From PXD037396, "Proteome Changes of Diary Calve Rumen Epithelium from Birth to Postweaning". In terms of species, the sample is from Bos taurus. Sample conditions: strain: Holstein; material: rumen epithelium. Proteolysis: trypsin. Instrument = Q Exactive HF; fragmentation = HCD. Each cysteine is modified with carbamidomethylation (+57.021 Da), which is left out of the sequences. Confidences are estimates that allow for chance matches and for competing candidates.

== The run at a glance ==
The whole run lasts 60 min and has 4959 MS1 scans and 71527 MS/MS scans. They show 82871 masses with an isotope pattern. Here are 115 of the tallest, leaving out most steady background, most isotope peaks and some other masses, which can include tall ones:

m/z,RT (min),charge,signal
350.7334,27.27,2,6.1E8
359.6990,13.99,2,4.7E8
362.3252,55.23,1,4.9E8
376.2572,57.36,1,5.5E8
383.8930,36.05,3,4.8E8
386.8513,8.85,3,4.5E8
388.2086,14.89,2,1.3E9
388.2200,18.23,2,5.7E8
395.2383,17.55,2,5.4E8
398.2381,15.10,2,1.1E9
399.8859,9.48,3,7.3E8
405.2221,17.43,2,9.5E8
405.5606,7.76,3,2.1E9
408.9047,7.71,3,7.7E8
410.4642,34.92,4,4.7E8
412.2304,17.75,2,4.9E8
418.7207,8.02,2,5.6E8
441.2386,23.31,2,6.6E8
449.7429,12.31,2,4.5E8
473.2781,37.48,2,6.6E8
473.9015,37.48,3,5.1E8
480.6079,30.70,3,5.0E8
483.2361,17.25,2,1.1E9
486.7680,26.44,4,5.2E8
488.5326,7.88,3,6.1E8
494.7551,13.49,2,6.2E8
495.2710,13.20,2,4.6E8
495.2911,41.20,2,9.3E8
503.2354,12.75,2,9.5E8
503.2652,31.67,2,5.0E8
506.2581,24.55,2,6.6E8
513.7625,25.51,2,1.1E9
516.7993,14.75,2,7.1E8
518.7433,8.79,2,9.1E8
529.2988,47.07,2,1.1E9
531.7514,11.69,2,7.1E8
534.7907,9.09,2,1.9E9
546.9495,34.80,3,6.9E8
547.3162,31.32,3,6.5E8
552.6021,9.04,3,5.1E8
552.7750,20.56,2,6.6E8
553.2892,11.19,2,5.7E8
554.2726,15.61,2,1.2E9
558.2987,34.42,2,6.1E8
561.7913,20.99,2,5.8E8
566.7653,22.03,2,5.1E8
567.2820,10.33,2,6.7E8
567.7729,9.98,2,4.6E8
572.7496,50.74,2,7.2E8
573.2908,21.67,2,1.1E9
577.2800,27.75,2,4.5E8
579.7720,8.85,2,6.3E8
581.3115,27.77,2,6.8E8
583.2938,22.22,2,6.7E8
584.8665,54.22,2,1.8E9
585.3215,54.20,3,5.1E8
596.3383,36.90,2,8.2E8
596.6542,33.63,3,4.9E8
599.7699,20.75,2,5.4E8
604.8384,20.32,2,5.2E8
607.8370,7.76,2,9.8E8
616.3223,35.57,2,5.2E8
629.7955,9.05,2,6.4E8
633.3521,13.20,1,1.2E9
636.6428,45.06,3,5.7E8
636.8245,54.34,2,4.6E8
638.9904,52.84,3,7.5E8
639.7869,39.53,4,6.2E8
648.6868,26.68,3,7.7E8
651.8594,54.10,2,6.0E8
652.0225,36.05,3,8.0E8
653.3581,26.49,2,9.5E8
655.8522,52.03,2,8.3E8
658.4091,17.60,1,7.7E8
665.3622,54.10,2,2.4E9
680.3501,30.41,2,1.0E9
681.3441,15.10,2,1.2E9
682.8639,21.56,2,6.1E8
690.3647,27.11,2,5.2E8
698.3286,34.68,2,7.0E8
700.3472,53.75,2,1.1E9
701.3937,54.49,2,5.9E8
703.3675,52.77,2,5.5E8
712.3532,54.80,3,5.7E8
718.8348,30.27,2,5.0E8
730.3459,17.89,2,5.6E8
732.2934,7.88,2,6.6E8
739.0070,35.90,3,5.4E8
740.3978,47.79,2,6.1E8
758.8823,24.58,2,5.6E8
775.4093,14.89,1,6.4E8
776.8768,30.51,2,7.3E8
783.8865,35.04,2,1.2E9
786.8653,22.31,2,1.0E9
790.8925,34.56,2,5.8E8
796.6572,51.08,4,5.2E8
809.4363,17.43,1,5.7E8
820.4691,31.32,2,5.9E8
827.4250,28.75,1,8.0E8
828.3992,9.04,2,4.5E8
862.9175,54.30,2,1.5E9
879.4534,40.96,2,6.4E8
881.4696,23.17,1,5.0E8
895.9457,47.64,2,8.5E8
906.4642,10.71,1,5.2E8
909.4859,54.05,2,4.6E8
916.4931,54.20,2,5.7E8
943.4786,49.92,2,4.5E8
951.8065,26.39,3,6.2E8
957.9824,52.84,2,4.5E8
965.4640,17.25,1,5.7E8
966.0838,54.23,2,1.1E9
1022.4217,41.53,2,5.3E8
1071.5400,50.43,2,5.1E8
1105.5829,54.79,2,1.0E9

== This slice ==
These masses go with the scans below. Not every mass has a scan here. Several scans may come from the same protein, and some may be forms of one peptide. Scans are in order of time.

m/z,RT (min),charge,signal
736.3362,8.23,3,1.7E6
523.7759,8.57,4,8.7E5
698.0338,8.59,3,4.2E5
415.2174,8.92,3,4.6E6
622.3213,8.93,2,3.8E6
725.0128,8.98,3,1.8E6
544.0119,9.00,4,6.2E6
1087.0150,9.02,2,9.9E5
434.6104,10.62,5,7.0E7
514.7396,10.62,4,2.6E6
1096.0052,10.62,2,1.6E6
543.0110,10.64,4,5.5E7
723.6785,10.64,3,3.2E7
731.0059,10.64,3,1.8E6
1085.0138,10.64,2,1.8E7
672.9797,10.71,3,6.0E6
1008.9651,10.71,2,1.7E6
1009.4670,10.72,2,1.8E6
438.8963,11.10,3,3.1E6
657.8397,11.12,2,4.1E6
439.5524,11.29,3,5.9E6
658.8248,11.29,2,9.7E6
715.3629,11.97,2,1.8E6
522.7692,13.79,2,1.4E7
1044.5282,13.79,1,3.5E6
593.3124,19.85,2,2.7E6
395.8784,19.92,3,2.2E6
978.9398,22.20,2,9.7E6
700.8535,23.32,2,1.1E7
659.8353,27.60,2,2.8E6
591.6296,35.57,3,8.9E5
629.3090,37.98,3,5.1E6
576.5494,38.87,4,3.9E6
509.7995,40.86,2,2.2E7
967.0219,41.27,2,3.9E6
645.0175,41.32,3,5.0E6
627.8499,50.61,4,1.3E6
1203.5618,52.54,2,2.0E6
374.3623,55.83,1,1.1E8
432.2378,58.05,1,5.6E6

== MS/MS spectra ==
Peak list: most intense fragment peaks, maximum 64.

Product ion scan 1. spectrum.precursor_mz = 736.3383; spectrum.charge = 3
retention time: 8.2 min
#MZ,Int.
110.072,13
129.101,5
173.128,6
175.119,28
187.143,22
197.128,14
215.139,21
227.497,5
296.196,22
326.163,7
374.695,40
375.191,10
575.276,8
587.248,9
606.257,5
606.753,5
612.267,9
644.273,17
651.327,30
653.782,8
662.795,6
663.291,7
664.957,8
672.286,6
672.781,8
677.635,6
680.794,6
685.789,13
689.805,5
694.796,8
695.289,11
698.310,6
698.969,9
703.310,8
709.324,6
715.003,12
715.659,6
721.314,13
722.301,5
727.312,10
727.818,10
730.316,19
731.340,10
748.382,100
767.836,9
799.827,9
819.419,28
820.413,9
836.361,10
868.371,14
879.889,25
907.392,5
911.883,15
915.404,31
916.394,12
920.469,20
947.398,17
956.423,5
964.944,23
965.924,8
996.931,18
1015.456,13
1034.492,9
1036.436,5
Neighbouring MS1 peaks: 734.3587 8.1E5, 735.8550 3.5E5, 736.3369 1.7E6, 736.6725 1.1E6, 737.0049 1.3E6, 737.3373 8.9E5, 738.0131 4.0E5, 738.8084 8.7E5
Explained peaks: 110.072 is Imm-H | 175.119 is y1 | 187.143 is a2 | 197.128 is b2-H2O | 215.139 is b2 | 296.196 is b3-H2O | 374.695 is y7²⁺ | 587.248 is b10²⁺ | 644.273 is b11²⁺ | 651.327 is y6 | 664.957 is y18³⁺ | 685.789 is b12-H2O²⁺ | 694.796 is b12²⁺ | 715.003 is precursor-CH4SO³⁺ | 721.314 is b13-H2O²⁺ | 730.316 is b13²⁺ | 748.382 is y7 | 819.419 is y8 | 868.371 is y15²⁺ | 879.889 is y16-CH4SO²⁺ | 911.883 is y16²⁺ | 915.404 is y17-CH4SO²⁺ | 920.469 is y9 | 947.398 is y17²⁺ | 996.931 is y18²⁺ | 1036.436 is b9
Peptide call: LTVASHEEM[+15.9949]HNTAPPGQGHR, carrying a sodium ion in place of a proton (+21.982 Da) at an undetermined site - 90%

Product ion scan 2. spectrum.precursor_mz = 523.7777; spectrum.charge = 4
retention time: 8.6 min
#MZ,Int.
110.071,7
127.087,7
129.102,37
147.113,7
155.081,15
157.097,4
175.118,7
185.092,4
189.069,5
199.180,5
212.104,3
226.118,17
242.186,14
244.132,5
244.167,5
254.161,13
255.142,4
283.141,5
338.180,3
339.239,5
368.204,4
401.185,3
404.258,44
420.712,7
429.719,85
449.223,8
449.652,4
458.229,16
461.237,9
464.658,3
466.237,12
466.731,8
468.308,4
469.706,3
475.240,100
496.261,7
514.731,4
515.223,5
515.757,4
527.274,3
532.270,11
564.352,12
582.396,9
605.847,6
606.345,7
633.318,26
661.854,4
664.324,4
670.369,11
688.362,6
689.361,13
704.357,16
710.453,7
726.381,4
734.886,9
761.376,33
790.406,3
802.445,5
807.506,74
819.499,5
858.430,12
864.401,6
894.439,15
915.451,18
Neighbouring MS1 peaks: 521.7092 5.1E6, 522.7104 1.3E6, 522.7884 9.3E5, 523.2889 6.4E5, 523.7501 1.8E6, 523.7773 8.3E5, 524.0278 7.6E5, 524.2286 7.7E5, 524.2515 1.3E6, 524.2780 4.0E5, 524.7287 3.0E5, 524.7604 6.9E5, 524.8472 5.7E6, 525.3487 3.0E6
Explained peaks: 129.102 is y1-H2O | 147.113 is y1 | 242.186 is y2-H2O | 254.161 is b2 | 339.239 is y3-H2O | 368.204 is b3 | 496.261 is b4 | 605.847 is y10²⁺ | 606.345 is y10²⁺ M+1 | 661.854 is y11-NH3²⁺ | 670.369 is y11²⁺ | 726.381 is y12-NH3²⁺ | 734.886 is y12²⁺ | 790.406 is y13-NH3²⁺ | 864.401 is b7-H2O
Peptide call: RPNQQEESERPVERPLK - 90%
Likely co-fragmented peptide: MGPGATAGGAEK (2+), giving 189.069 is b2 | 461.237 is y5 | 532.270 is y6 | 633.318 is y7 | 704.357 is y8 | 761.376 is y9 | 858.430 is y10 | 915.451 is y11

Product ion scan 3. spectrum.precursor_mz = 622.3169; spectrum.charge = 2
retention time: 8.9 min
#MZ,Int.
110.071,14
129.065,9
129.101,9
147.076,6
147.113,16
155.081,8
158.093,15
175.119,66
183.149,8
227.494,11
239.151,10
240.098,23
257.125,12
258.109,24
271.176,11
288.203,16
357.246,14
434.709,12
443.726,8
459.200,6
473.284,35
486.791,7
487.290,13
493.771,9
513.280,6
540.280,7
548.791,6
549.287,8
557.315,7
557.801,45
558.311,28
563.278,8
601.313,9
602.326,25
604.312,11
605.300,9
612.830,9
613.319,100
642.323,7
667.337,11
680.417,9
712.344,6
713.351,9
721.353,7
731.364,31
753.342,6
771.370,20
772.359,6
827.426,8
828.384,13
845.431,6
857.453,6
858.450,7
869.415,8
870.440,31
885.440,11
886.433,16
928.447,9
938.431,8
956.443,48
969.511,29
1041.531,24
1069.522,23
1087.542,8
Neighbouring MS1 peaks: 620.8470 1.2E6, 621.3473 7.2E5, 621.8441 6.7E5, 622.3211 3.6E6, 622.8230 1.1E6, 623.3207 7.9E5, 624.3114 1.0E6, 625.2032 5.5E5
Explained peaks: 158.093 is y1-NH3 | 175.119 is y1 | 240.098 is b2-H2O | 258.109 is b2 | 271.176 is y2-NH3 | 288.203 is y2 | 473.284 is y4 | 493.771 is y8²⁺ | 513.280 is b4 | 548.791 is y9-H2O²⁺ | 549.287 is y9-NH3²⁺ | 557.801 is y9²⁺ | 602.326 is y5 | 613.319 is precursor-H2O²⁺ | 642.323 is b5 | 713.351 is y6-H2O | 731.364 is y6 | 753.342 is b6-H2O | 771.370 is b6 | 828.384 is b7 | 870.440 is y7-NH3 | 928.447 is a8 | 938.431 is b8-H2O | 956.443 is b8 | 969.511 is y8-NH3 | 1041.531 is a9 | 1069.522 is b9
Peptide call: EQVREEGQLR - 90%

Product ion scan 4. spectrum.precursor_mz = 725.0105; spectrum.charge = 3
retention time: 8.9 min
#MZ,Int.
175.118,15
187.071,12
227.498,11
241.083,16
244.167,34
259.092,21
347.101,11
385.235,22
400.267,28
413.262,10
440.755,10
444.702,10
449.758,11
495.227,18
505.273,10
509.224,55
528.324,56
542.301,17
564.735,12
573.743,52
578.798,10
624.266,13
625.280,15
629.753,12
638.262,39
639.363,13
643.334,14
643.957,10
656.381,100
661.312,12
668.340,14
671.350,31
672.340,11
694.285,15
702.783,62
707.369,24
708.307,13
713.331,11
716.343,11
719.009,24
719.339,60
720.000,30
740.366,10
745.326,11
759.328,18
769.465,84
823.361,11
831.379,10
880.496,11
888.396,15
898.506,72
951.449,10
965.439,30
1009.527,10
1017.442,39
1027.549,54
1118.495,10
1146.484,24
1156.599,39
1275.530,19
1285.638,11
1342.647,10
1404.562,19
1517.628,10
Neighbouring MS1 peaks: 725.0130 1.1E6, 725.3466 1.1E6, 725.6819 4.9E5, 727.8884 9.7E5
Explained peaks: 187.071 is internal-GE | 241.083 is internal-EE-H2O | 244.167 is y2 | 259.092 is internal-EE | 347.101 is internal-ECG | 385.235 is y6²⁺ | 400.267 is y3 | 413.262 is b3 | 440.755 is y7-H2O²⁺ | 444.702 is b7²⁺ | 449.758 is y7²⁺ | 505.273 is y8-H2O²⁺ | 509.224 is b8²⁺ | 528.324 is y4 | 542.301 is b4 | 564.735 is b9-H2O²⁺ | 573.743 is b9²⁺ | 578.798 is y9²⁺ | 629.753 is b10-NH3²⁺ | 638.262 is b10²⁺ | 639.363 is y5-NH3 | 656.381 is y5 | 671.350 is b5 | 694.285 is b11-NH3²⁺ | 702.783 is b11²⁺ | 719.009 is precursor-H2O³⁺ | 719.339 is precursor-NH3³⁺ | 759.328 is b12²⁺ | 769.465 is y6 | 823.361 is b13²⁺ | 831.379 is b6 | 880.496 is y7-H2O | 888.396 is b7 | 898.506 is y7 | 965.439 is b15²⁺ | 1009.527 is y8-H2O | 1017.442 is b8 | 1027.549 is y8 | 1146.484 is b9 | 1156.599 is y9 | 1275.530 is b10 | 1285.638 is y10 | 1342.647 is y11 | 1404.562 is b11 | 1517.628 is b12
Peptide call: RKQEECGEEEELQQRPK - 99%

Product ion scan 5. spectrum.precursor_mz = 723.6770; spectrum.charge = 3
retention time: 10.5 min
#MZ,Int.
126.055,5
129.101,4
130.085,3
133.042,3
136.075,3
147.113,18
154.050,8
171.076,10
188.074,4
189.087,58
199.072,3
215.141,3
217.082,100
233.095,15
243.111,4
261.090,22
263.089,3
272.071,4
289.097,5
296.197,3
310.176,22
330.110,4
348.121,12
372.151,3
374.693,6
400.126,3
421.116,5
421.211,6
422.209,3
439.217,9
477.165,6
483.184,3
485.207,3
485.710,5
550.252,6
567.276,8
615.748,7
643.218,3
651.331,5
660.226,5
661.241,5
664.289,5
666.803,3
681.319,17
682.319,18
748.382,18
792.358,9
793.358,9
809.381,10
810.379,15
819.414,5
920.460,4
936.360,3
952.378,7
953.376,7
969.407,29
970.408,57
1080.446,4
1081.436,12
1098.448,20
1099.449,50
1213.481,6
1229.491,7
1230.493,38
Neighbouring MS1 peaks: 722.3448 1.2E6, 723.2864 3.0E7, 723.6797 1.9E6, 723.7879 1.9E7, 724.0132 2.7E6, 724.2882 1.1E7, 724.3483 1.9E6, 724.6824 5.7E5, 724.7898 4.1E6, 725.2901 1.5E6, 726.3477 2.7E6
Relative to scan 1, this peptide measures about 37.98 Da lighter. Shared peaks include that scan's b2, y6, y7, y7²⁺, y8 and y9.
Explained peaks: 215.141 is b2 | 296.197 is b3-H2O | 374.693 is y7²⁺ | 651.331 is y6 | 666.803 is b12-H2O²⁺ | 748.382 is y7 | 819.414 is y8 | 920.460 is y9
Peptide call: LTVASHEEMHNTAPPGQGHR - 90%
Likely co-fragmented peptide: SEMECQNQEYK (2+), giving 147.113 is y1 | 217.082 is b2 | 310.176 is y2 | 348.121 is b3 | 439.217 is y3 | 477.165 is b4 | 567.276 is y4 | 681.319 is y5 | 969.407 is y7 | 1098.448 is y8 | 1229.491 is y9

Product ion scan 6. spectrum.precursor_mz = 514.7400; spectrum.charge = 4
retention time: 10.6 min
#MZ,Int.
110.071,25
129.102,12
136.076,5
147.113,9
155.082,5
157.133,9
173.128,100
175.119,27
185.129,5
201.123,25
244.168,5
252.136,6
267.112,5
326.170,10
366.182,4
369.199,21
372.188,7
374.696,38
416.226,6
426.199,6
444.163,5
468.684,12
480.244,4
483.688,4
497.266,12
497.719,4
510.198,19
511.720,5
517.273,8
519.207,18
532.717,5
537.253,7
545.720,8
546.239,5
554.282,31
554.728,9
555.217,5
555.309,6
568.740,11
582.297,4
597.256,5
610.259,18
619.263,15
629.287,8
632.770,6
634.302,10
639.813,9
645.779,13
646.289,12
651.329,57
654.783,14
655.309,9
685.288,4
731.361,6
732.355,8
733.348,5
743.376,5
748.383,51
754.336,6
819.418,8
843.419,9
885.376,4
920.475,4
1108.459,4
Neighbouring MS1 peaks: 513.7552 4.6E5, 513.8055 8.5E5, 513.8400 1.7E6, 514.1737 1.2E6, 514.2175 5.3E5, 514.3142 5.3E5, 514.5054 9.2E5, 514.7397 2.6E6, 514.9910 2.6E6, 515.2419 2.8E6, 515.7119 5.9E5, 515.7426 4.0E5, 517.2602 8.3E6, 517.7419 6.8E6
Against scan 5, the neutral mass is about 113.08 Da lighter. The two peak together, so the shorter may have broken off the longer in the ion source. Shared peaks include that scan's y6, y7, y7²⁺, y8 and y9.
Explained peaks: 110.071 is Imm-H | 155.082 is internal-PG | 173.128 is a2 | 175.119 is y1 | 201.123 is b2 | 244.168 is a3 | 252.136 is internal-PPG | 326.170 is y6²⁺ | 366.182 is y7-NH3²⁺ | 369.199 is y3 | 374.696 is y7²⁺ | 511.720 is b9²⁺ | 537.253 is y5-NH3 | 554.282 is y5 | 568.740 is b10²⁺ | 610.259 is b11-H2O²⁺ | 619.263 is b11²⁺ | 634.302 is y6-NH3 | 645.779 is b12-H2O²⁺ | 651.329 is y6 | 654.783 is b12²⁺ | 731.361 is y7-NH3 | 748.383 is y7 | 754.336 is b7 | 819.418 is y8 | 885.376 is b8 | 920.475 is y9
Peptide call: TVASHEEMHNTAPPGQGHR - 99%

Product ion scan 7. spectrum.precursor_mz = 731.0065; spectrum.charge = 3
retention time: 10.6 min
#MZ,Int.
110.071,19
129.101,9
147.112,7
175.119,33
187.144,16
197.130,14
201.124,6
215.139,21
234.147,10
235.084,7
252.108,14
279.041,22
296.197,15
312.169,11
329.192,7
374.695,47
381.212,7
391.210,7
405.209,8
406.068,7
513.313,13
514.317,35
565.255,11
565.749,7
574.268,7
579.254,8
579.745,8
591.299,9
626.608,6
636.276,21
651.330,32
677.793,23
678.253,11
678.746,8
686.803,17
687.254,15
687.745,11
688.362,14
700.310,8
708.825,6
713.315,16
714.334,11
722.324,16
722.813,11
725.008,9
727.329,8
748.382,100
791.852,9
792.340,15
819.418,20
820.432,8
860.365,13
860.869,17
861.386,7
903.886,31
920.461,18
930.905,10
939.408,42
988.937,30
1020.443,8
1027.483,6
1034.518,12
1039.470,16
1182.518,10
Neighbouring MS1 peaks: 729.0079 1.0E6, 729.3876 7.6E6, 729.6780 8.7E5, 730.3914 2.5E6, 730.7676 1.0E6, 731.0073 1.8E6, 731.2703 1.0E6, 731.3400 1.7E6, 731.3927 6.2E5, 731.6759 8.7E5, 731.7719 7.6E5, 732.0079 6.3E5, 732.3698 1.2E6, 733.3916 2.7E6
Relative to scan 1, this peptide measures about 16.00 Da lighter. Shared peaks include scan 1's b2, y1, y6, y7, y7²⁺, y8 and y9. Moved by the same mass, divided by the ion's charge: that scan's b9 to 1020.443, b10²⁺ to 579.254, b11²⁺ to 636.276, b12²⁺ to 686.803, b13²⁺ to 722.324.
Explained peaks: 110.071 is Imm-H | 175.119 is y1 | 187.144 is a2 | 197.130 is b2-H2O | 201.124 is internal-TV | 215.139 is b2 | 252.108 is internal-HN | 296.197 is b3-H2O | 374.695 is y7²⁺ | 574.268 is internal-PPGQGH | 579.254 is b10²⁺ | 626.608 is y17³⁺ | 636.276 is b11²⁺ | 651.330 is y6 | 677.793 is b12-H2O²⁺ | 686.803 is b12²⁺ | 713.315 is b13-H2O²⁺ | 722.324 is b13²⁺ | 725.008 is precursor-H2O³⁺ | 727.329 is y13²⁺ | 748.382 is y7 | 791.852 is y14²⁺ | 819.418 is y8 | 860.365 is y15²⁺ | 860.869 is y15²⁺ M+1 | 903.886 is y16²⁺ | 920.461 is y9 | 930.905 is y17-NH3²⁺ | 939.408 is y17²⁺ | 988.937 is y18²⁺ | 1020.443 is b9 | 1034.518 is y10 | 1039.470 is y19²⁺
Peptide call: LTVASHEEMHNTAPPGQGHR and a sodium ion in place of a proton (+21.982 Da), position not fixed by the fragments - 90%

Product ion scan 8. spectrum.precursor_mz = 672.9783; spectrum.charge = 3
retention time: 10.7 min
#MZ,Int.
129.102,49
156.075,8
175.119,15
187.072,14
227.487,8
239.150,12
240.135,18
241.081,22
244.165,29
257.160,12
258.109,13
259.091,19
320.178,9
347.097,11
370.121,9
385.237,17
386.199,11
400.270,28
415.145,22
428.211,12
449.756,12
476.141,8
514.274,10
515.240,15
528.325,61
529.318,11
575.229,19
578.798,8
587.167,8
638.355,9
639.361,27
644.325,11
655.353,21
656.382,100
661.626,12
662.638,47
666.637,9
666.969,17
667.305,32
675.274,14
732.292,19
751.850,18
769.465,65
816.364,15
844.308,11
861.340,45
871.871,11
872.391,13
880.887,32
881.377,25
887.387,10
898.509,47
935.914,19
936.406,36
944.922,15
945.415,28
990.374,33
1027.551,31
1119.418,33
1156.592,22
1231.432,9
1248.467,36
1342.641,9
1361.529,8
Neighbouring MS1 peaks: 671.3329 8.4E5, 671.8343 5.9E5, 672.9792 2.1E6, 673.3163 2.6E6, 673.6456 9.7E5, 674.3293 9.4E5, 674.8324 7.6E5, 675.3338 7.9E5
Compared with scan 4, the neutral mass is about 156.10 Da lighter. Recurring here: scan 4's y6, y6²⁺, y7, y7²⁺, y8, y9, y9²⁺ and y11. Moved by the same mass: scan 4's b3 to 257.160 (b2 here), b4 to 386.199 (b3 here), b6 to 675.274 (b5 here), b7 to 732.292 (b6 here), b8 to 861.340 (b7 here).
Explained peaks: 129.102 is y1-H2O | 187.072 is internal-GE | 239.150 is b2-H2O | 240.135 is b2-NH3 | 241.081 is internal-EE-H2O | 244.165 is y2 | 257.160 is b2 | 258.109 is internal-QE | 259.091 is internal-EE | 320.178 is y5-NH3²⁺ | 385.237 is y6²⁺ | 386.199 is b3 | 400.270 is y3 | 449.756 is y7²⁺ | 476.141 is internal-EECG | 514.274 is y8²⁺ | 515.240 is b4 | 528.325 is y4 | 578.798 is y9²⁺ | 639.361 is y5-NH3 | 656.382 is y5 | 666.969 is precursor-H2O³⁺ | 667.305 is precursor-NH3³⁺ | 675.274 is b5 | 732.292 is b6 | 751.850 is y12²⁺ | 769.465 is y6 | 816.364 is y13²⁺ | 844.308 is b7-NH3 | 861.340 is b7 | 871.871 is y14-H2O²⁺ | 872.391 is y14-NH3²⁺ | 880.887 is y14²⁺ | 887.387 is b14²⁺ | 898.509 is y7 | 935.914 is b15²⁺ | 936.406 is y15-NH3²⁺ | 944.922 is y15²⁺ | 990.374 is b8 | 1027.551 is y8 | 1119.418 is b9 | 1156.592 is y9 | 1231.432 is b10-NH3 | 1248.467 is b10 | 1342.641 is y11 | 1361.529 is b11
Peptide call: KQEECGEEEELQQRPK - 99%

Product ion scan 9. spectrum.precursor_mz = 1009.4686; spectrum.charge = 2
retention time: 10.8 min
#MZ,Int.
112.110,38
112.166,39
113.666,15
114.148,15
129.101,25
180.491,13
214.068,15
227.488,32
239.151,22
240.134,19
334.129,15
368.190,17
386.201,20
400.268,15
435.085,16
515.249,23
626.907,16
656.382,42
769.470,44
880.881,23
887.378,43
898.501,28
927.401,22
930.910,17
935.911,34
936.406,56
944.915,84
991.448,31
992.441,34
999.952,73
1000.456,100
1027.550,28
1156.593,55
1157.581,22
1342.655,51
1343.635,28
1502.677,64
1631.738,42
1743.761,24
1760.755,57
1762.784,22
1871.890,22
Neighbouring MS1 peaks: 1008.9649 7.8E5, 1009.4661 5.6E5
Explained peaks: 129.101 is y1-H2O | 239.151 is b2-H2O | 240.134 is b2-NH3 | 368.190 is b3-H2O | 386.201 is b3 | 400.268 is y3 | 515.249 is b4 | 656.382 is y5 | 769.470 is y6 | 880.881 is y14²⁺ | 887.378 is b14²⁺ | 898.501 is y7 | 927.401 is b15-NH3²⁺ | 935.911 is b15²⁺ | 936.406 is y15-NH3²⁺ | 944.915 is y15²⁺ | 999.952 is precursor-H2O²⁺ | 1000.456 is precursor-NH3²⁺ | 1027.550 is y8 | 1156.593 is y9 | 1342.655 is y11 | 1502.677 is y12 | 1631.738 is y13 | 1743.761 is y14-NH3 | 1760.755 is y14
Peptide call: KQEECGEEEELQQRPK picked at isotope +1 - 99%

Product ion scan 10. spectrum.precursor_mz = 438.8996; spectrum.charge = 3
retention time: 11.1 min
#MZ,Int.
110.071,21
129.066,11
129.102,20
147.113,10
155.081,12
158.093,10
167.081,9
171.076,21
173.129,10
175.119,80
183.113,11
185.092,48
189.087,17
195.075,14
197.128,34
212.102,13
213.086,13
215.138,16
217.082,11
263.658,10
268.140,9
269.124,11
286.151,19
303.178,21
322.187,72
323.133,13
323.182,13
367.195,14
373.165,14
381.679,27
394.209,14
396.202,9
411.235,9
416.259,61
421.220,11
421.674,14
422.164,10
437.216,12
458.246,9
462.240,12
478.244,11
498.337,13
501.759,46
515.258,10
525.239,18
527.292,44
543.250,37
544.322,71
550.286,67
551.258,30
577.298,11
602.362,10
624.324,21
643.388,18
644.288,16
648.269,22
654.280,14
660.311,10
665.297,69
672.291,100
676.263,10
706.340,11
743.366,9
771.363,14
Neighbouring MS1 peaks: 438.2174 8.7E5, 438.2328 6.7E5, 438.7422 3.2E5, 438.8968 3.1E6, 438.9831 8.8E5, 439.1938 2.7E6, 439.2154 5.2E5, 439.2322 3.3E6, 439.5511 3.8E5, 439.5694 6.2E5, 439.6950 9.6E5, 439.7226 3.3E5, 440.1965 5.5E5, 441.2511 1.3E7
Explained peaks: 158.093 is y1-NH3 | 175.119 is y1 | 268.140 is b2-H2O | 269.124 is b2-NH3 | 286.151 is b2 | 303.178 is y2 | 396.202 is b3-H2O | 416.259 is y3 | 515.258 is a4 | 525.239 is b4-H2O | 527.292 is y4-NH3 | 543.250 is b4 | 544.322 is y4 | 643.388 is y5 | 654.280 is b5-H2O | 672.291 is b5 | 743.366 is a6 | 771.363 is b6
Peptide call: ERQEEVQLQR - 99%

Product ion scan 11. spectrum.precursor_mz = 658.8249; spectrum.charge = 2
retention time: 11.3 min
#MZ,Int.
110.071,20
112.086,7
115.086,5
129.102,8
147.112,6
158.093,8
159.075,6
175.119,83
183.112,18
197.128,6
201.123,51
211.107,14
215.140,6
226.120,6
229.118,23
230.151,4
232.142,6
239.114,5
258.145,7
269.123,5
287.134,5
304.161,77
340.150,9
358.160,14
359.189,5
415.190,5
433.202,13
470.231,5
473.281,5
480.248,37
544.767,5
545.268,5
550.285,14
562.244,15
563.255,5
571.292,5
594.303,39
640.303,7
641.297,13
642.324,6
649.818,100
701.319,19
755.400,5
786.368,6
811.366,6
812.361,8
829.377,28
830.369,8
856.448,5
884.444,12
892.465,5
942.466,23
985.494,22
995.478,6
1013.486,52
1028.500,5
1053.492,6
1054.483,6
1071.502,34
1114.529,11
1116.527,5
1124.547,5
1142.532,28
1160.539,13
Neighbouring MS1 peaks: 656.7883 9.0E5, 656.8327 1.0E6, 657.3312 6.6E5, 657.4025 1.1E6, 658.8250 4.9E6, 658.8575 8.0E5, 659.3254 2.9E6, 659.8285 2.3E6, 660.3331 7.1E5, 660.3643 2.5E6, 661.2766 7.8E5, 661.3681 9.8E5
Explained peaks: 112.086 is Imm-R-NH3 | 158.093 is y1-NH3 | 175.119 is y1 | 201.123 is a2 | 211.107 is b2-H2O | 229.118 is b2 | 287.134 is y2-NH3 | 304.161 is y2 | 340.150 is b3-H2O | 358.160 is b3 | 415.190 is y3-H2O | 433.202 is y3 | 480.248 is y7²⁺ | 544.767 is y8²⁺ | 545.268 is y8²⁺ M+1 | 562.244 is y4 | 563.255 is b9-NH3²⁺ | 594.303 is y9²⁺ | 649.818 is precursor-H2O²⁺ | 701.319 is y5-NH3 | 755.400 is b6 | 829.377 is y6-NH3 | 856.448 is a7 | 884.444 is b7 | 942.466 is y7-NH3 | 985.494 is a8 | 995.478 is b8-H2O | 1013.486 is b8 | 1071.502 is y8-NH3 | 1114.529 is a9 | 1142.532 is b9
Peptide call: EVELQREEER - 99%

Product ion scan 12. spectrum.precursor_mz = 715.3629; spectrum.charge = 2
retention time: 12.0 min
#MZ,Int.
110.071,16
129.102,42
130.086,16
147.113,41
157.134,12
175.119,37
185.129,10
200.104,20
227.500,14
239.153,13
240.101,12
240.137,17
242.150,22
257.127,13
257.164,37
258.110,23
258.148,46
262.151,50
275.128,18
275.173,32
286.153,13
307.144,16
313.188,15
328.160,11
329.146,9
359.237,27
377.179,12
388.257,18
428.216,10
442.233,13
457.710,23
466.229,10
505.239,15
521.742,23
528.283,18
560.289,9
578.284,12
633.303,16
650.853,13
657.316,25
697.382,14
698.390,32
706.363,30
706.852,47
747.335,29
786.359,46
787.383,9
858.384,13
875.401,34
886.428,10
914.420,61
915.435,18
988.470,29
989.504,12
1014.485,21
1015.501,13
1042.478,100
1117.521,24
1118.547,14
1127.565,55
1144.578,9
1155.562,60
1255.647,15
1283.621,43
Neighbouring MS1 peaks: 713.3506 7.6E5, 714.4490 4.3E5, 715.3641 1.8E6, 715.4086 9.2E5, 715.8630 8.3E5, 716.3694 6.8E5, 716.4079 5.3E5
Explained peaks: 129.102 is y1-H2O | 130.086 is y1-NH3 | 147.113 is y1 | 242.150 is internal-QL | 258.110 is internal-EQ | 258.148 is y2-NH3 | 275.173 is y2 | 286.153 is b2 | 388.257 is y3 | 457.710 is b7²⁺ | 521.742 is b8²⁺ | 528.283 is b4 | 578.284 is b9²⁺ | 633.303 is b10-H2O²⁺ | 650.853 is y10²⁺ | 657.316 is b5 | 706.363 is precursor-H2O²⁺ | 706.852 is precursor-NH3²⁺ | 786.359 is b6 | 886.428 is a7 | 914.420 is b7 | 1014.485 is y8-NH3 | 1042.478 is b8 | 1127.565 is y9-NH3 | 1144.578 is y9 | 1155.562 is b9 | 1283.621 is b10
Peptide call: ERLEEEQQLQK - 99%

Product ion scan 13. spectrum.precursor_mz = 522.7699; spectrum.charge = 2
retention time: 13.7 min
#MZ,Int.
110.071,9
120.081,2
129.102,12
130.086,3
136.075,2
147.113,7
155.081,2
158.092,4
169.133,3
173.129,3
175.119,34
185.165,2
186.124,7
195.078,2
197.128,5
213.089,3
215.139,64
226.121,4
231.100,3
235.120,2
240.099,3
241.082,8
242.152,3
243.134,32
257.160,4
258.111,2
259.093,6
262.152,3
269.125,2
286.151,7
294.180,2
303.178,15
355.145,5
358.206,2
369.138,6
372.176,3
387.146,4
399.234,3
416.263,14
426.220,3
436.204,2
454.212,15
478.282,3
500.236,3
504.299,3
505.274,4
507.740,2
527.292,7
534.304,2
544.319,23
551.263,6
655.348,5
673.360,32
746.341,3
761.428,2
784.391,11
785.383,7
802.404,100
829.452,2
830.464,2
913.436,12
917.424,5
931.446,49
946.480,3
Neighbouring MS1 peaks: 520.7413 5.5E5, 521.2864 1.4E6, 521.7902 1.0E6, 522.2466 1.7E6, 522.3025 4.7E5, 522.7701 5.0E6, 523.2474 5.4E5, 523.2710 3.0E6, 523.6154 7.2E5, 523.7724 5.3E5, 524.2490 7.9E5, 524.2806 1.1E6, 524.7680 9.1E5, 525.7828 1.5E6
Explained peaks: 158.092 is y1-NH3 | 175.119 is y1 | 215.139 is a2 | 241.082 is internal-EE-H2O | 242.152 is internal-QL | 243.134 is b2 | 259.093 is internal-EE | 286.151 is y2-NH3 | 303.178 is y2 | 372.176 is b3 | 399.234 is y3-NH3 | 416.263 is y3 | 500.236 is internal-EEQL | 527.292 is y4-NH3 | 544.319 is y4 | 655.348 is y5-H2O | 673.360 is y5 | 784.391 is y6-H2O | 785.383 is y6-NH3 | 802.404 is y6 | 913.436 is y7-H2O | 931.446 is y7
Peptide call: LEEEQLQR - 99%

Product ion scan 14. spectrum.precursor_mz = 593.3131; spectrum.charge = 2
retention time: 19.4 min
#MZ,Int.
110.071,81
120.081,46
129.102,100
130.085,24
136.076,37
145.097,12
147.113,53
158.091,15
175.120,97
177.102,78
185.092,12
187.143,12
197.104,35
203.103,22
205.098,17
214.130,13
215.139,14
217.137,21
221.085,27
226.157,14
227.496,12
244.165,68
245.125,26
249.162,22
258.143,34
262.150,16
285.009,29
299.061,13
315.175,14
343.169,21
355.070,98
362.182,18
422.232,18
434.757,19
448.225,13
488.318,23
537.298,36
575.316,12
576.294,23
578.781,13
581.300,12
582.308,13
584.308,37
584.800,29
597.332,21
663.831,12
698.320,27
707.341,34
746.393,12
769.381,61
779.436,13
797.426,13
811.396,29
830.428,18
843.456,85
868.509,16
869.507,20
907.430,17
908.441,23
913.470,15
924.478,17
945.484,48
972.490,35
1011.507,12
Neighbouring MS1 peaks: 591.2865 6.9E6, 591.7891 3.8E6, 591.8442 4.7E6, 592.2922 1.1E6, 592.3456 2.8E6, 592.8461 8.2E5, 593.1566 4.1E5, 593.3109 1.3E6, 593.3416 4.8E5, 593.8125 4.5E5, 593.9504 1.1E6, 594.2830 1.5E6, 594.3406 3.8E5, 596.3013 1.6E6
Explained peaks: 158.091 is y1-NH3 | 175.120 is y1 | 197.104 is b2-NH3 | 214.130 is b2 | 245.125 is y2-NH3 | 262.150 is y2 | 315.175 is a3 | 343.169 is b3 | 422.232 is y7²⁺ | 488.318 is y4 | 582.308 is internal-PEELL | 584.308 is precursor-H2O²⁺ | 584.800 is precursor-NH3²⁺ | 698.320 is b6 | 746.393 is y6 | 811.396 is b7 | 843.456 is y7 | 924.478 is b8 | 972.490 is y8 | 1011.507 is b9
Peptide call: GREPEELLSR - 99%

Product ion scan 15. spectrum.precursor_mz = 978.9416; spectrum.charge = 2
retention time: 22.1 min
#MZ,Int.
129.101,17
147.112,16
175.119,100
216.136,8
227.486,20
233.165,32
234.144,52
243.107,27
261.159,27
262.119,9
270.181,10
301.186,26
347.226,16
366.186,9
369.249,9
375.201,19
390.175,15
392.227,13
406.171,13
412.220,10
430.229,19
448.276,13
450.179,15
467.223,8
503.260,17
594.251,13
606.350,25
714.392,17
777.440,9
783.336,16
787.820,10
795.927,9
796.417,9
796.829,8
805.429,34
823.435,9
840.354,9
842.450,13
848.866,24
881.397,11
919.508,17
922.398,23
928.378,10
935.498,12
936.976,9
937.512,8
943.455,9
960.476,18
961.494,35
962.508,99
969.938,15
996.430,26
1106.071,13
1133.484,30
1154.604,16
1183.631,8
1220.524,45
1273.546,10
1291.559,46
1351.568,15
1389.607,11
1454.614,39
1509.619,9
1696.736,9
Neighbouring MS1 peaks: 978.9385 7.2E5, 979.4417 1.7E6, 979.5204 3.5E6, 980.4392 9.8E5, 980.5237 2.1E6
Explained peaks: 129.101 is y1-H2O | 147.112 is y1 | 216.136 is y2-H2O | 233.165 is a2 | 234.144 is y2 | 243.107 is internal-NQ | 261.159 is b2 | 262.119 is internal-FN | 347.226 is y3 | 375.201 is b3 | 390.175 is internal-FNQ | 406.171 is internal-NQY | 448.276 is y4 | 503.260 is b4 | 606.350 is y6 | 783.336 is y14-NH3²⁺ | 796.829 is b14-H2O²⁺ | 840.354 is y15-NH3²⁺ | 848.866 is y15²⁺ | 881.397 is y8 | 922.398 is y16²⁺ | 943.455 is b8-H2O | 969.938 is precursor-H2O²⁺ | 996.430 is y9 | 1133.484 is y10 | 1220.524 is y11 | 1273.546 is y12-H2O | 1291.559 is y12 | 1454.614 is y13 | 1509.619 is b13 | 1696.736 is y15
Peptide call: IFNQYASHDCDGTTLSK - 99%

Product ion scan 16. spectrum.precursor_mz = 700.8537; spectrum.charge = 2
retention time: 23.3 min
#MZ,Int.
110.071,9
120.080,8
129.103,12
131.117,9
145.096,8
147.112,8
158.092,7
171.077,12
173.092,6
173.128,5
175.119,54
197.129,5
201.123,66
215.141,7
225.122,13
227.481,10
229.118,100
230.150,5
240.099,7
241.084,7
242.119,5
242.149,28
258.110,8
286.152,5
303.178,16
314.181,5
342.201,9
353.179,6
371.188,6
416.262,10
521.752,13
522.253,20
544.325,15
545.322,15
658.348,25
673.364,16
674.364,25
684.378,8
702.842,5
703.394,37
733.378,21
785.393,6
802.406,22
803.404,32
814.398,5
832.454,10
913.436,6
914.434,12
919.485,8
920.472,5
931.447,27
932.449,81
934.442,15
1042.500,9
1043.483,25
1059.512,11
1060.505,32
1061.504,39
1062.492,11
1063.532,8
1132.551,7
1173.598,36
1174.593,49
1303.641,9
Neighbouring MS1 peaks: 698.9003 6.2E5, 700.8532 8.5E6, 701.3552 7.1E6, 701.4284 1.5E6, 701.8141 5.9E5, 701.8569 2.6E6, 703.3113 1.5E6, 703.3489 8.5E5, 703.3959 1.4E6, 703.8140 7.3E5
Explained peaks: 158.092 is y1-NH3 | 175.119 is y1 | 201.123 is a2 | 229.118 is b2 | 286.152 is y2-NH3 | 303.178 is y2 | 342.201 is b3 | 416.262 is y3 | 544.325 is y4 | 673.364 is y5 | 802.406 is y6 | 913.436 is y7-H2O | 931.447 is y7 | 1059.512 is y8
Peptide call: VELQEEEQLQR - 99%

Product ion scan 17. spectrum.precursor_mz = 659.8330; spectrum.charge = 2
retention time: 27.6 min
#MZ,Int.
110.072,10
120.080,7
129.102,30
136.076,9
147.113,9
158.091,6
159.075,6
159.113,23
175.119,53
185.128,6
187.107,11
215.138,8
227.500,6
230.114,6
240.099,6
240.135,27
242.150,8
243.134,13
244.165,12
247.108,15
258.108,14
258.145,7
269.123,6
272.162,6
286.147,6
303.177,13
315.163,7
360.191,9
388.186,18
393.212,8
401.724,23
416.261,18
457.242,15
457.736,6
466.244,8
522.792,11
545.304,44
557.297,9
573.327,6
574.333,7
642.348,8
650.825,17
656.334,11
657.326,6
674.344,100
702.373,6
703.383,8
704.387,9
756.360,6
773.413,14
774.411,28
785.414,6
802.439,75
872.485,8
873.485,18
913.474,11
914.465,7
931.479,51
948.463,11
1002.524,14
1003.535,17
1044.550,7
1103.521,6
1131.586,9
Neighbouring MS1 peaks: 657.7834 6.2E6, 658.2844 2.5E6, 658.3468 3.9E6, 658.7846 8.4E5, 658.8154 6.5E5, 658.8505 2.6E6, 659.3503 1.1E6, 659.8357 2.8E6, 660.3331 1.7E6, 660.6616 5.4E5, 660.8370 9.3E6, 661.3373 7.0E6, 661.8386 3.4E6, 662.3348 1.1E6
Explained peaks: 136.076 is Imm-Y | 158.091 is y1-NH3 | 175.119 is y1 | 215.138 is internal-LE-CO | 240.135 is internal-EK-H2O | 242.150 is internal-LQ | 243.134 is internal-LE | 247.108 is a2 | 258.145 is internal-EK | 286.147 is y2-NH3 | 303.177 is y2 | 360.191 is a3 | 388.186 is b3 | 393.212 is y6-NH3²⁺ | 401.724 is y6²⁺ | 416.261 is y3 | 457.242 is y7-H2O²⁺ | 457.736 is y7-NH3²⁺ | 466.244 is y7²⁺ | 522.792 is y8²⁺ | 545.304 is y4 | 650.825 is precursor-H2O²⁺ | 656.334 is y5-H2O | 657.326 is y5-NH3 | 674.344 is y5 | 756.360 is b6-H2O | 785.414 is y6-NH3 | 802.439 is y6 | 913.474 is y7-H2O | 914.465 is y7-NH3 | 931.479 is y7
Peptide call: [-17.0265]-QYLEKEELQR - 99%

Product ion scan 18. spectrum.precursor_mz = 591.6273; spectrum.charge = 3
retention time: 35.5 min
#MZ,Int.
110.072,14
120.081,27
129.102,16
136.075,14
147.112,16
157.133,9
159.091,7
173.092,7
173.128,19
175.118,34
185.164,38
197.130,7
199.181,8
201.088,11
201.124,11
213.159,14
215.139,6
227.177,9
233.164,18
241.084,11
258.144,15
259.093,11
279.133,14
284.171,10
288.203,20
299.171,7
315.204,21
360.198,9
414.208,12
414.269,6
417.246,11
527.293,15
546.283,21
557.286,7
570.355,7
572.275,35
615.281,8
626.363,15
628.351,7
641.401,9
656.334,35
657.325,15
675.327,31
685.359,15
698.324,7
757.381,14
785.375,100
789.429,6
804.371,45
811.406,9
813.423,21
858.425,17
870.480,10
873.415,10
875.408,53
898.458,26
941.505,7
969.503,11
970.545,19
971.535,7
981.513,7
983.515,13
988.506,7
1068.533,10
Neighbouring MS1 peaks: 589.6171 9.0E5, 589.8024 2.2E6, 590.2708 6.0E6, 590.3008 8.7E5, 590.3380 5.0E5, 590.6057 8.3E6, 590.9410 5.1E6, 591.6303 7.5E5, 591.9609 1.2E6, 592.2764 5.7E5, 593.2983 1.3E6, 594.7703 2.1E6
Explained peaks: 173.092 is internal-AE-CO | 175.118 is y1 | 201.088 is internal-AE | 241.084 is internal-EE-H2O | 259.093 is internal-EE | 288.203 is y2 | 414.208 is b3 | 417.246 is y3 | 527.293 is b4 | 546.283 is y4 | 615.281 is y10-NH3²⁺ | 656.334 is b5 | 657.325 is y5-H2O | 675.327 is y5 | 757.381 is a6 | 785.375 is b6 | 804.371 is y6 | 875.408 is y7 | 898.458 is b7 | 941.505 is a8 | 969.503 is b8 | 988.506 is y8
Peptide call: RQELEELAEEEELR - 99%
Likely co-fragmented peptide: SLGLQLPDGQR (2+), giving 201.124 is b2 | 258.144 is b3 | 360.198 is y3 | 572.275 is y5 | 685.359 is y6 | 813.423 is y7

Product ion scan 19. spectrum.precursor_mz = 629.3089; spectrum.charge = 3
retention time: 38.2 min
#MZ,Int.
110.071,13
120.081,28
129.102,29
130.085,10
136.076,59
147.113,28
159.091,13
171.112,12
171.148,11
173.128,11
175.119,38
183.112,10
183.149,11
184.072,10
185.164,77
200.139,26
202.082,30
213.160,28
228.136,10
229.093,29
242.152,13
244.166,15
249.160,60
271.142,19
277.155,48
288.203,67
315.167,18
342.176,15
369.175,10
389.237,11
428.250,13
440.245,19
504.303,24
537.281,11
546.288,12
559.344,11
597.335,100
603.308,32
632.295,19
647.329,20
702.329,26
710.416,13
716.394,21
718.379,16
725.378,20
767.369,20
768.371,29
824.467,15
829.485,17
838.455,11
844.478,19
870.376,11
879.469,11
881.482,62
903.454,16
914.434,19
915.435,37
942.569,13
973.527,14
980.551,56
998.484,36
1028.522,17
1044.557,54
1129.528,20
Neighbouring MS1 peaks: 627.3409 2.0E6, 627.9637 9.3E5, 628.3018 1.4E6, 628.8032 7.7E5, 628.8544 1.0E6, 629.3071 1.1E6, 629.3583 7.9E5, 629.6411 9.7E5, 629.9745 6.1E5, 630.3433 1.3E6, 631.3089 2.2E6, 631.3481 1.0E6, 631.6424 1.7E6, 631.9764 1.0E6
Explained peaks: 129.102 is y1-H2O | 130.085 is y1-NH3 | 136.076 is Imm-Y | 147.113 is y1 | 171.112 is b2 | 242.152 is b3 | 315.167 is y6-H2O²⁺ | 647.329 is y6 | 718.379 is y7 | 870.376 is b8 | 903.454 is y9
Peptide call: VAAACYYALGQASGLNEK - 90%
Likely co-fragmented peptide: NNLFTEAAGYR (2+), giving 175.119 is y1 | 229.093 is b2 | 342.176 is b3 | 537.281 is y5 | 767.369 is y7 | 914.434 is y8

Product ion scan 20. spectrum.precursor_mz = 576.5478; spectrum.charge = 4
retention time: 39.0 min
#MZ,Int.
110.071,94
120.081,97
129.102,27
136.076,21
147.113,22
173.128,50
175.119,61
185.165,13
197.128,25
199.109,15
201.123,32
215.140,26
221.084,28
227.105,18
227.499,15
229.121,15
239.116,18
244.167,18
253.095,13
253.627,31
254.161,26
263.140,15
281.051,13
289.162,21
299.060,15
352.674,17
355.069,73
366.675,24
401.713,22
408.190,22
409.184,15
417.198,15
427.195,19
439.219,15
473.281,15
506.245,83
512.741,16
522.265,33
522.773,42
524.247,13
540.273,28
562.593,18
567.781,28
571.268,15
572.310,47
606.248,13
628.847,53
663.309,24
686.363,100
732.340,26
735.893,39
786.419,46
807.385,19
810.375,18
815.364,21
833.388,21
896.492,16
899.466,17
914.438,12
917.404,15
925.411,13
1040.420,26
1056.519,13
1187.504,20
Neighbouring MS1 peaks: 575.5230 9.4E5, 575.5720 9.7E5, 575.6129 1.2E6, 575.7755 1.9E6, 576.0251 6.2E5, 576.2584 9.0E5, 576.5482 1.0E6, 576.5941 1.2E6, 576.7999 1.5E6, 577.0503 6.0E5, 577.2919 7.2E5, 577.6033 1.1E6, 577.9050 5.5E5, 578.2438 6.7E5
Explained peaks: 110.071 is Imm-H | 173.128 is internal-TV-CO | 175.119 is y1 | 201.123 is internal-TV | 253.095 is internal-HD | 253.627 is b4²⁺ | 254.161 is b2 | 366.675 is b6²⁺ | 401.713 is y6²⁺ | 408.190 is b7-H2O²⁺ | 417.198 is b7²⁺ | 506.245 is b4 | 522.773 is y8²⁺ | 524.247 is b9²⁺ | 572.310 is y9²⁺ | 628.847 is y10²⁺ | 686.363 is y11²⁺ | 732.340 is b6 | 735.893 is y12²⁺ | 786.419 is y13²⁺ | 833.388 is b7 | 899.466 is y15²⁺ | 914.438 is b8-H2O | 1056.519 is b18-NH3²⁺
Peptide call: RPHDPETVDLVLELQDRDR - 99%
Likely co-fragmented peptide: HTTSIFDDFSHYEK (3+), giving 147.113 is y1 | 427.195 is b4 | 439.219 is y3 | 540.273 is b5 | 663.309 is y5 | 810.375 is y6 | 917.404 is b8 | 1187.504 is y9

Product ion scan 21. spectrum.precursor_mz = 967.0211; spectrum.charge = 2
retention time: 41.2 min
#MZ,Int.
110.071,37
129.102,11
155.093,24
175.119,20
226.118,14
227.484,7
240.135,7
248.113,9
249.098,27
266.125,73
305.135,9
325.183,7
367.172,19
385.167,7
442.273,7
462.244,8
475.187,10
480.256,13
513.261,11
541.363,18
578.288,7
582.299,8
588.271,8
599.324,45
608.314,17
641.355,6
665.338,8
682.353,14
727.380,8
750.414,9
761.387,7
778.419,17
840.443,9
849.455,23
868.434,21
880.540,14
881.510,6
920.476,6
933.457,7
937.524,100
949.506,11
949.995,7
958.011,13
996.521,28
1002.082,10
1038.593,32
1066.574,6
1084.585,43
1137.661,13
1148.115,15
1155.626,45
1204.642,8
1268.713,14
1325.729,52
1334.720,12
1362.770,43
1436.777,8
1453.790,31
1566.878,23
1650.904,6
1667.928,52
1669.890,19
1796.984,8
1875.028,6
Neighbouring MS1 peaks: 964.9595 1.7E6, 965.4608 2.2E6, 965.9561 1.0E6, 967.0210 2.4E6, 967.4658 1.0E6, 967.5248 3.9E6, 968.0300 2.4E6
Explained peaks: 110.071 is Imm-H | 175.119 is y1 | 226.118 is internal-QP | 248.113 is b2-H2O | 249.098 is b2-NH3 | 266.125 is b2 | 367.172 is b3 | 462.244 is b4-H2O | 480.256 is b4 | 582.299 is y5-NH3 | 599.324 is y5 | 608.314 is b5 | 665.338 is b6 | 727.380 is y6 | 761.387 is b7-NH3 | 778.419 is b7 | 849.455 is b8 | 937.524 is y8 | 958.011 is precursor-H2O²⁺ | 996.521 is b9 | 1084.585 is y9 | 1155.626 is y10 | 1268.713 is y11 | 1325.729 is y12 | 1334.720 is b12 | 1436.777 is y13-NH3 | 1453.790 is y13 | 1566.878 is y14 | 1650.904 is y15-NH3 | 1667.928 is y15
Peptide call: HQTLQGLAFPLQPQAQR - 99%

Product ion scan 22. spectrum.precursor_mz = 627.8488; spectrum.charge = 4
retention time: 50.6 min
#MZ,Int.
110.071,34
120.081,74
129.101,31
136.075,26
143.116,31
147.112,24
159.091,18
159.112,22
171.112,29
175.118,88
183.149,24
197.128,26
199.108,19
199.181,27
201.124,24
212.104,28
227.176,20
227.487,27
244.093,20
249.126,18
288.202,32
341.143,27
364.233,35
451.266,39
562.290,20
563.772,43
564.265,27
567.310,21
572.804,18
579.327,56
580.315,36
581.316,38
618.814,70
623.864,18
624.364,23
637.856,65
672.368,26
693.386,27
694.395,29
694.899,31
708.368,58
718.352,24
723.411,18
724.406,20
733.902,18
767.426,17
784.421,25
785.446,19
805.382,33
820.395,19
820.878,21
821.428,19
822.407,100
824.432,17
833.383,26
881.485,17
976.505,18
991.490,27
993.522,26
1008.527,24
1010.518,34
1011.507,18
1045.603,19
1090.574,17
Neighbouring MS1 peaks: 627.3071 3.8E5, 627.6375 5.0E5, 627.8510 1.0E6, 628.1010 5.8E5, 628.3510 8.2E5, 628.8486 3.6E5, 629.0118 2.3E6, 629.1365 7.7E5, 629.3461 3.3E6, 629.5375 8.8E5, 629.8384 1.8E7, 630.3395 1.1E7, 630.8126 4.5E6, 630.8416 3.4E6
Explained peaks: 110.071 is Imm-H | 136.075 is Imm-Y | 175.118 is y1 | 199.181 is a2 | 201.124 is internal-LS | 227.176 is b2 | 244.093 is internal-EN | 288.202 is y2 | 341.143 is internal-PEN | 364.233 is b3 | 451.266 is y3 | 562.290 is b5-H2O | 567.310 is internal-PENIL | 572.804 is b10-NH3²⁺ | 579.327 is y4 | 580.315 is b5 | 581.316 is b10²⁺ | 637.856 is b11²⁺ | 693.386 is b6 | 694.395 is b12²⁺ | 694.899 is b12²⁺ M+1 | 708.368 is y5 | 785.446 is b14-H2O²⁺ | 805.382 is y6-NH3 | 822.407 is y6 | 991.490 is y8-NH3
Peptide call: IIHTDIKPENILLSVNEQYIR - 99%

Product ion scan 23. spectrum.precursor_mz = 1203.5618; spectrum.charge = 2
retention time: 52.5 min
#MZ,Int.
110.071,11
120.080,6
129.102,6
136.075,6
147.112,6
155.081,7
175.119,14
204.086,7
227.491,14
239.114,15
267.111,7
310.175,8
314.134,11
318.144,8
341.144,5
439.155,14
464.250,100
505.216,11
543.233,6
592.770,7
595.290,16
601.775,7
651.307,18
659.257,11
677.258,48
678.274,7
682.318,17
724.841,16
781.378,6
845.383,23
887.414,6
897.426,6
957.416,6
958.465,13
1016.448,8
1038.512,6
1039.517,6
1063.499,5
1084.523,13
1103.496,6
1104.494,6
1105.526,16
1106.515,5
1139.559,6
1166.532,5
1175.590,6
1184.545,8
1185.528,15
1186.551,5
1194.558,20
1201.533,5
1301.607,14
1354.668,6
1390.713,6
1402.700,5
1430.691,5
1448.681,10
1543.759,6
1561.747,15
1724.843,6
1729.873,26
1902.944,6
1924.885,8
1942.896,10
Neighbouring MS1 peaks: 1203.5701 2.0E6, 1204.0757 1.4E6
Explained peaks: 110.071 is Imm-H | 120.080 is Imm-F | 129.102 is y1-H2O | 136.075 is Imm-Y | 147.112 is y1 | 155.081 is internal-PG | 239.114 is b2 | 310.175 is y2 | 318.144 is internal-PGY | 439.155 is internal-HEGD | 464.250 is y4 | 505.216 is b4 | 543.233 is b10-H2O²⁺ | 592.770 is b11-H2O²⁺ | 595.290 is y5 | 601.775 is b11²⁺ | 651.307 is b12²⁺ | 659.257 is b6-H2O | 677.258 is b6 | 682.318 is y6 | 724.841 is b13²⁺ | 781.378 is b14²⁺ | 845.383 is y7 | 887.414 is b8 | 897.426 is b16-H2O²⁺ | 958.465 is y8 | 1016.448 is b9 | 1084.523 is y19²⁺ | 1105.526 is y9 | 1184.545 is b11-H2O | 1194.558 is precursor-H2O²⁺ | 1301.607 is b12 | 1390.713 is y12 | 1430.691 is b13-H2O | 1448.681 is b13 | 1543.759 is b14-H2O | 1561.747 is b14 | 1724.843 is b15 | 1729.873 is y15 | 1924.885 is b17-H2O | 1942.896 is b17
Peptide call: HTHEGDPLESVVFIYSMPGYK - 90%

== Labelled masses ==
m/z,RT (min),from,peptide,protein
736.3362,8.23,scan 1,LTVASHEEM[+15.9949]HNTAPPGQGHR with a sodium ion in place of a proton (+21.982 Da) (unlocalised),S100A9
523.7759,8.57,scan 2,RPNQQEESERPVERPLK,SRPK1
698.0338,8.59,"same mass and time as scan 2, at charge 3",RPNQQEESERPVERPLK,SRPK1
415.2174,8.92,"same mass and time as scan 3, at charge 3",EQVREEGQLR,TCHH
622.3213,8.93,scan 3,EQVREEGQLR,TCHH
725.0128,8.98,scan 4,RKQEECGEEEELQQRPK,TCHH
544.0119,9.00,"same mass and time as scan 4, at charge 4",RKQEECGEEEELQQRPK,TCHH
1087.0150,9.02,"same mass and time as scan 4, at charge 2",RKQEECGEEEELQQRPK,TCHH
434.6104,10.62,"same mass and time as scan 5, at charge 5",LTVASHEEMHNTAPPGQGHR,S100A9
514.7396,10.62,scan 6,TVASHEEMHNTAPPGQGHR,S100A9
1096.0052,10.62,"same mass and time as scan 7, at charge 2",LTVASHEEMHNTAPPGQGHR with a sodium ion in place of a proton (+21.982 Da) (unlocalised),S100A9
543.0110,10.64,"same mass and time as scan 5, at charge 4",LTVASHEEMHNTAPPGQGHR,S100A9
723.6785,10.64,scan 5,LTVASHEEMHNTAPPGQGHR,S100A9
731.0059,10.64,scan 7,LTVASHEEMHNTAPPGQGHR with a sodium ion in place of a proton (+21.982 Da) (unlocalised),S100A9
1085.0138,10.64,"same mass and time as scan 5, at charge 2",LTVASHEEMHNTAPPGQGHR,S100A9
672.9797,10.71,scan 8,KQEECGEEEELQQRPK,TCHH
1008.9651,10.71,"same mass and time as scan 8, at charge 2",KQEECGEEEELQQRPK,TCHH
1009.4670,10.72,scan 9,KQEECGEEEELQQRPK picked at isotope +1,TCHH
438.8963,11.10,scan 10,ERQEEVQLQR,TCHH
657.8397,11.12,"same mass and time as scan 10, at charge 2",ERQEEVQLQR,TCHH
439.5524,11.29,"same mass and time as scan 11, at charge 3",EVELQREEER,TCHH
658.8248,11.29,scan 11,EVELQREEER,TCHH
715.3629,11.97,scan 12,ERLEEEQQLQK,TCHH
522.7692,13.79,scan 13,LEEEQLQR,TCHH
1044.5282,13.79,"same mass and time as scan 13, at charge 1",LEEEQLQR,TCHH
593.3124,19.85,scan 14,GREPEELLSR,TCHH
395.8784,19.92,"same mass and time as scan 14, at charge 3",GREPEELLSR,TCHH
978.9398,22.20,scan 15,IFNQYASHDCDGTTLSK,TCHH
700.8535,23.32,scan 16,VELQEEEQLQR,TCHH
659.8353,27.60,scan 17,[-17.0265]-QYLEKEELQR,TCHH
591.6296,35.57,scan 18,RQELEELAEEEELR,TCHH
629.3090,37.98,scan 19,VAAACYYALGQASGLNEK,TCHH
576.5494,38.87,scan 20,RPHDPETVDLVLELQDRDR,TCHH
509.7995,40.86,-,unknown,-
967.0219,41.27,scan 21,HQTLQGLAFPLQPQAQR,TWF2
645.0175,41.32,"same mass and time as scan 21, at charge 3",HQTLQGLAFPLQPQAQR,TWF2
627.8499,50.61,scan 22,IIHTDIKPENILLSVNEQYIR,SRPK1
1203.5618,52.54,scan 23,HTHEGDPLESVVFIYSMPGYK,TWF2
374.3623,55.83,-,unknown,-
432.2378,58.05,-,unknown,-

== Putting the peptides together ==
- Scans 1, 5, 6 and 7: 2 peptides of Protein S100-A9 (S100A9, P28783). These scans cover residues 86-105 of its 156 residues.
- Scans 2 and 22: 2 peptides of SRSF protein kinase 1 (SRPK1, A0AAA9T593). These scans cover residues 261-281 and 354-370 of its 707 residues.
- Scans 3, 4, 8, 9, 10, 11, 12, 13, 14, 15, 16, 17, 18, 19 and 20: 14 peptides of Trichohyalin (TCHH, A0A3Q1LZM5). These scans cover residues 14-30, 47-65, 81-98, 134-147, 160-186, 215-224, 233-243, 327-344, 357-366, 400-410 and 423-432 of its 1414 residues.
- Scans 21 and 23: 2 peptides of Twinfilin actin binding protein 2 (TWF2, A0AAA9RYK0). These scans cover residues 212-228 and 283-303 of its 399 residues.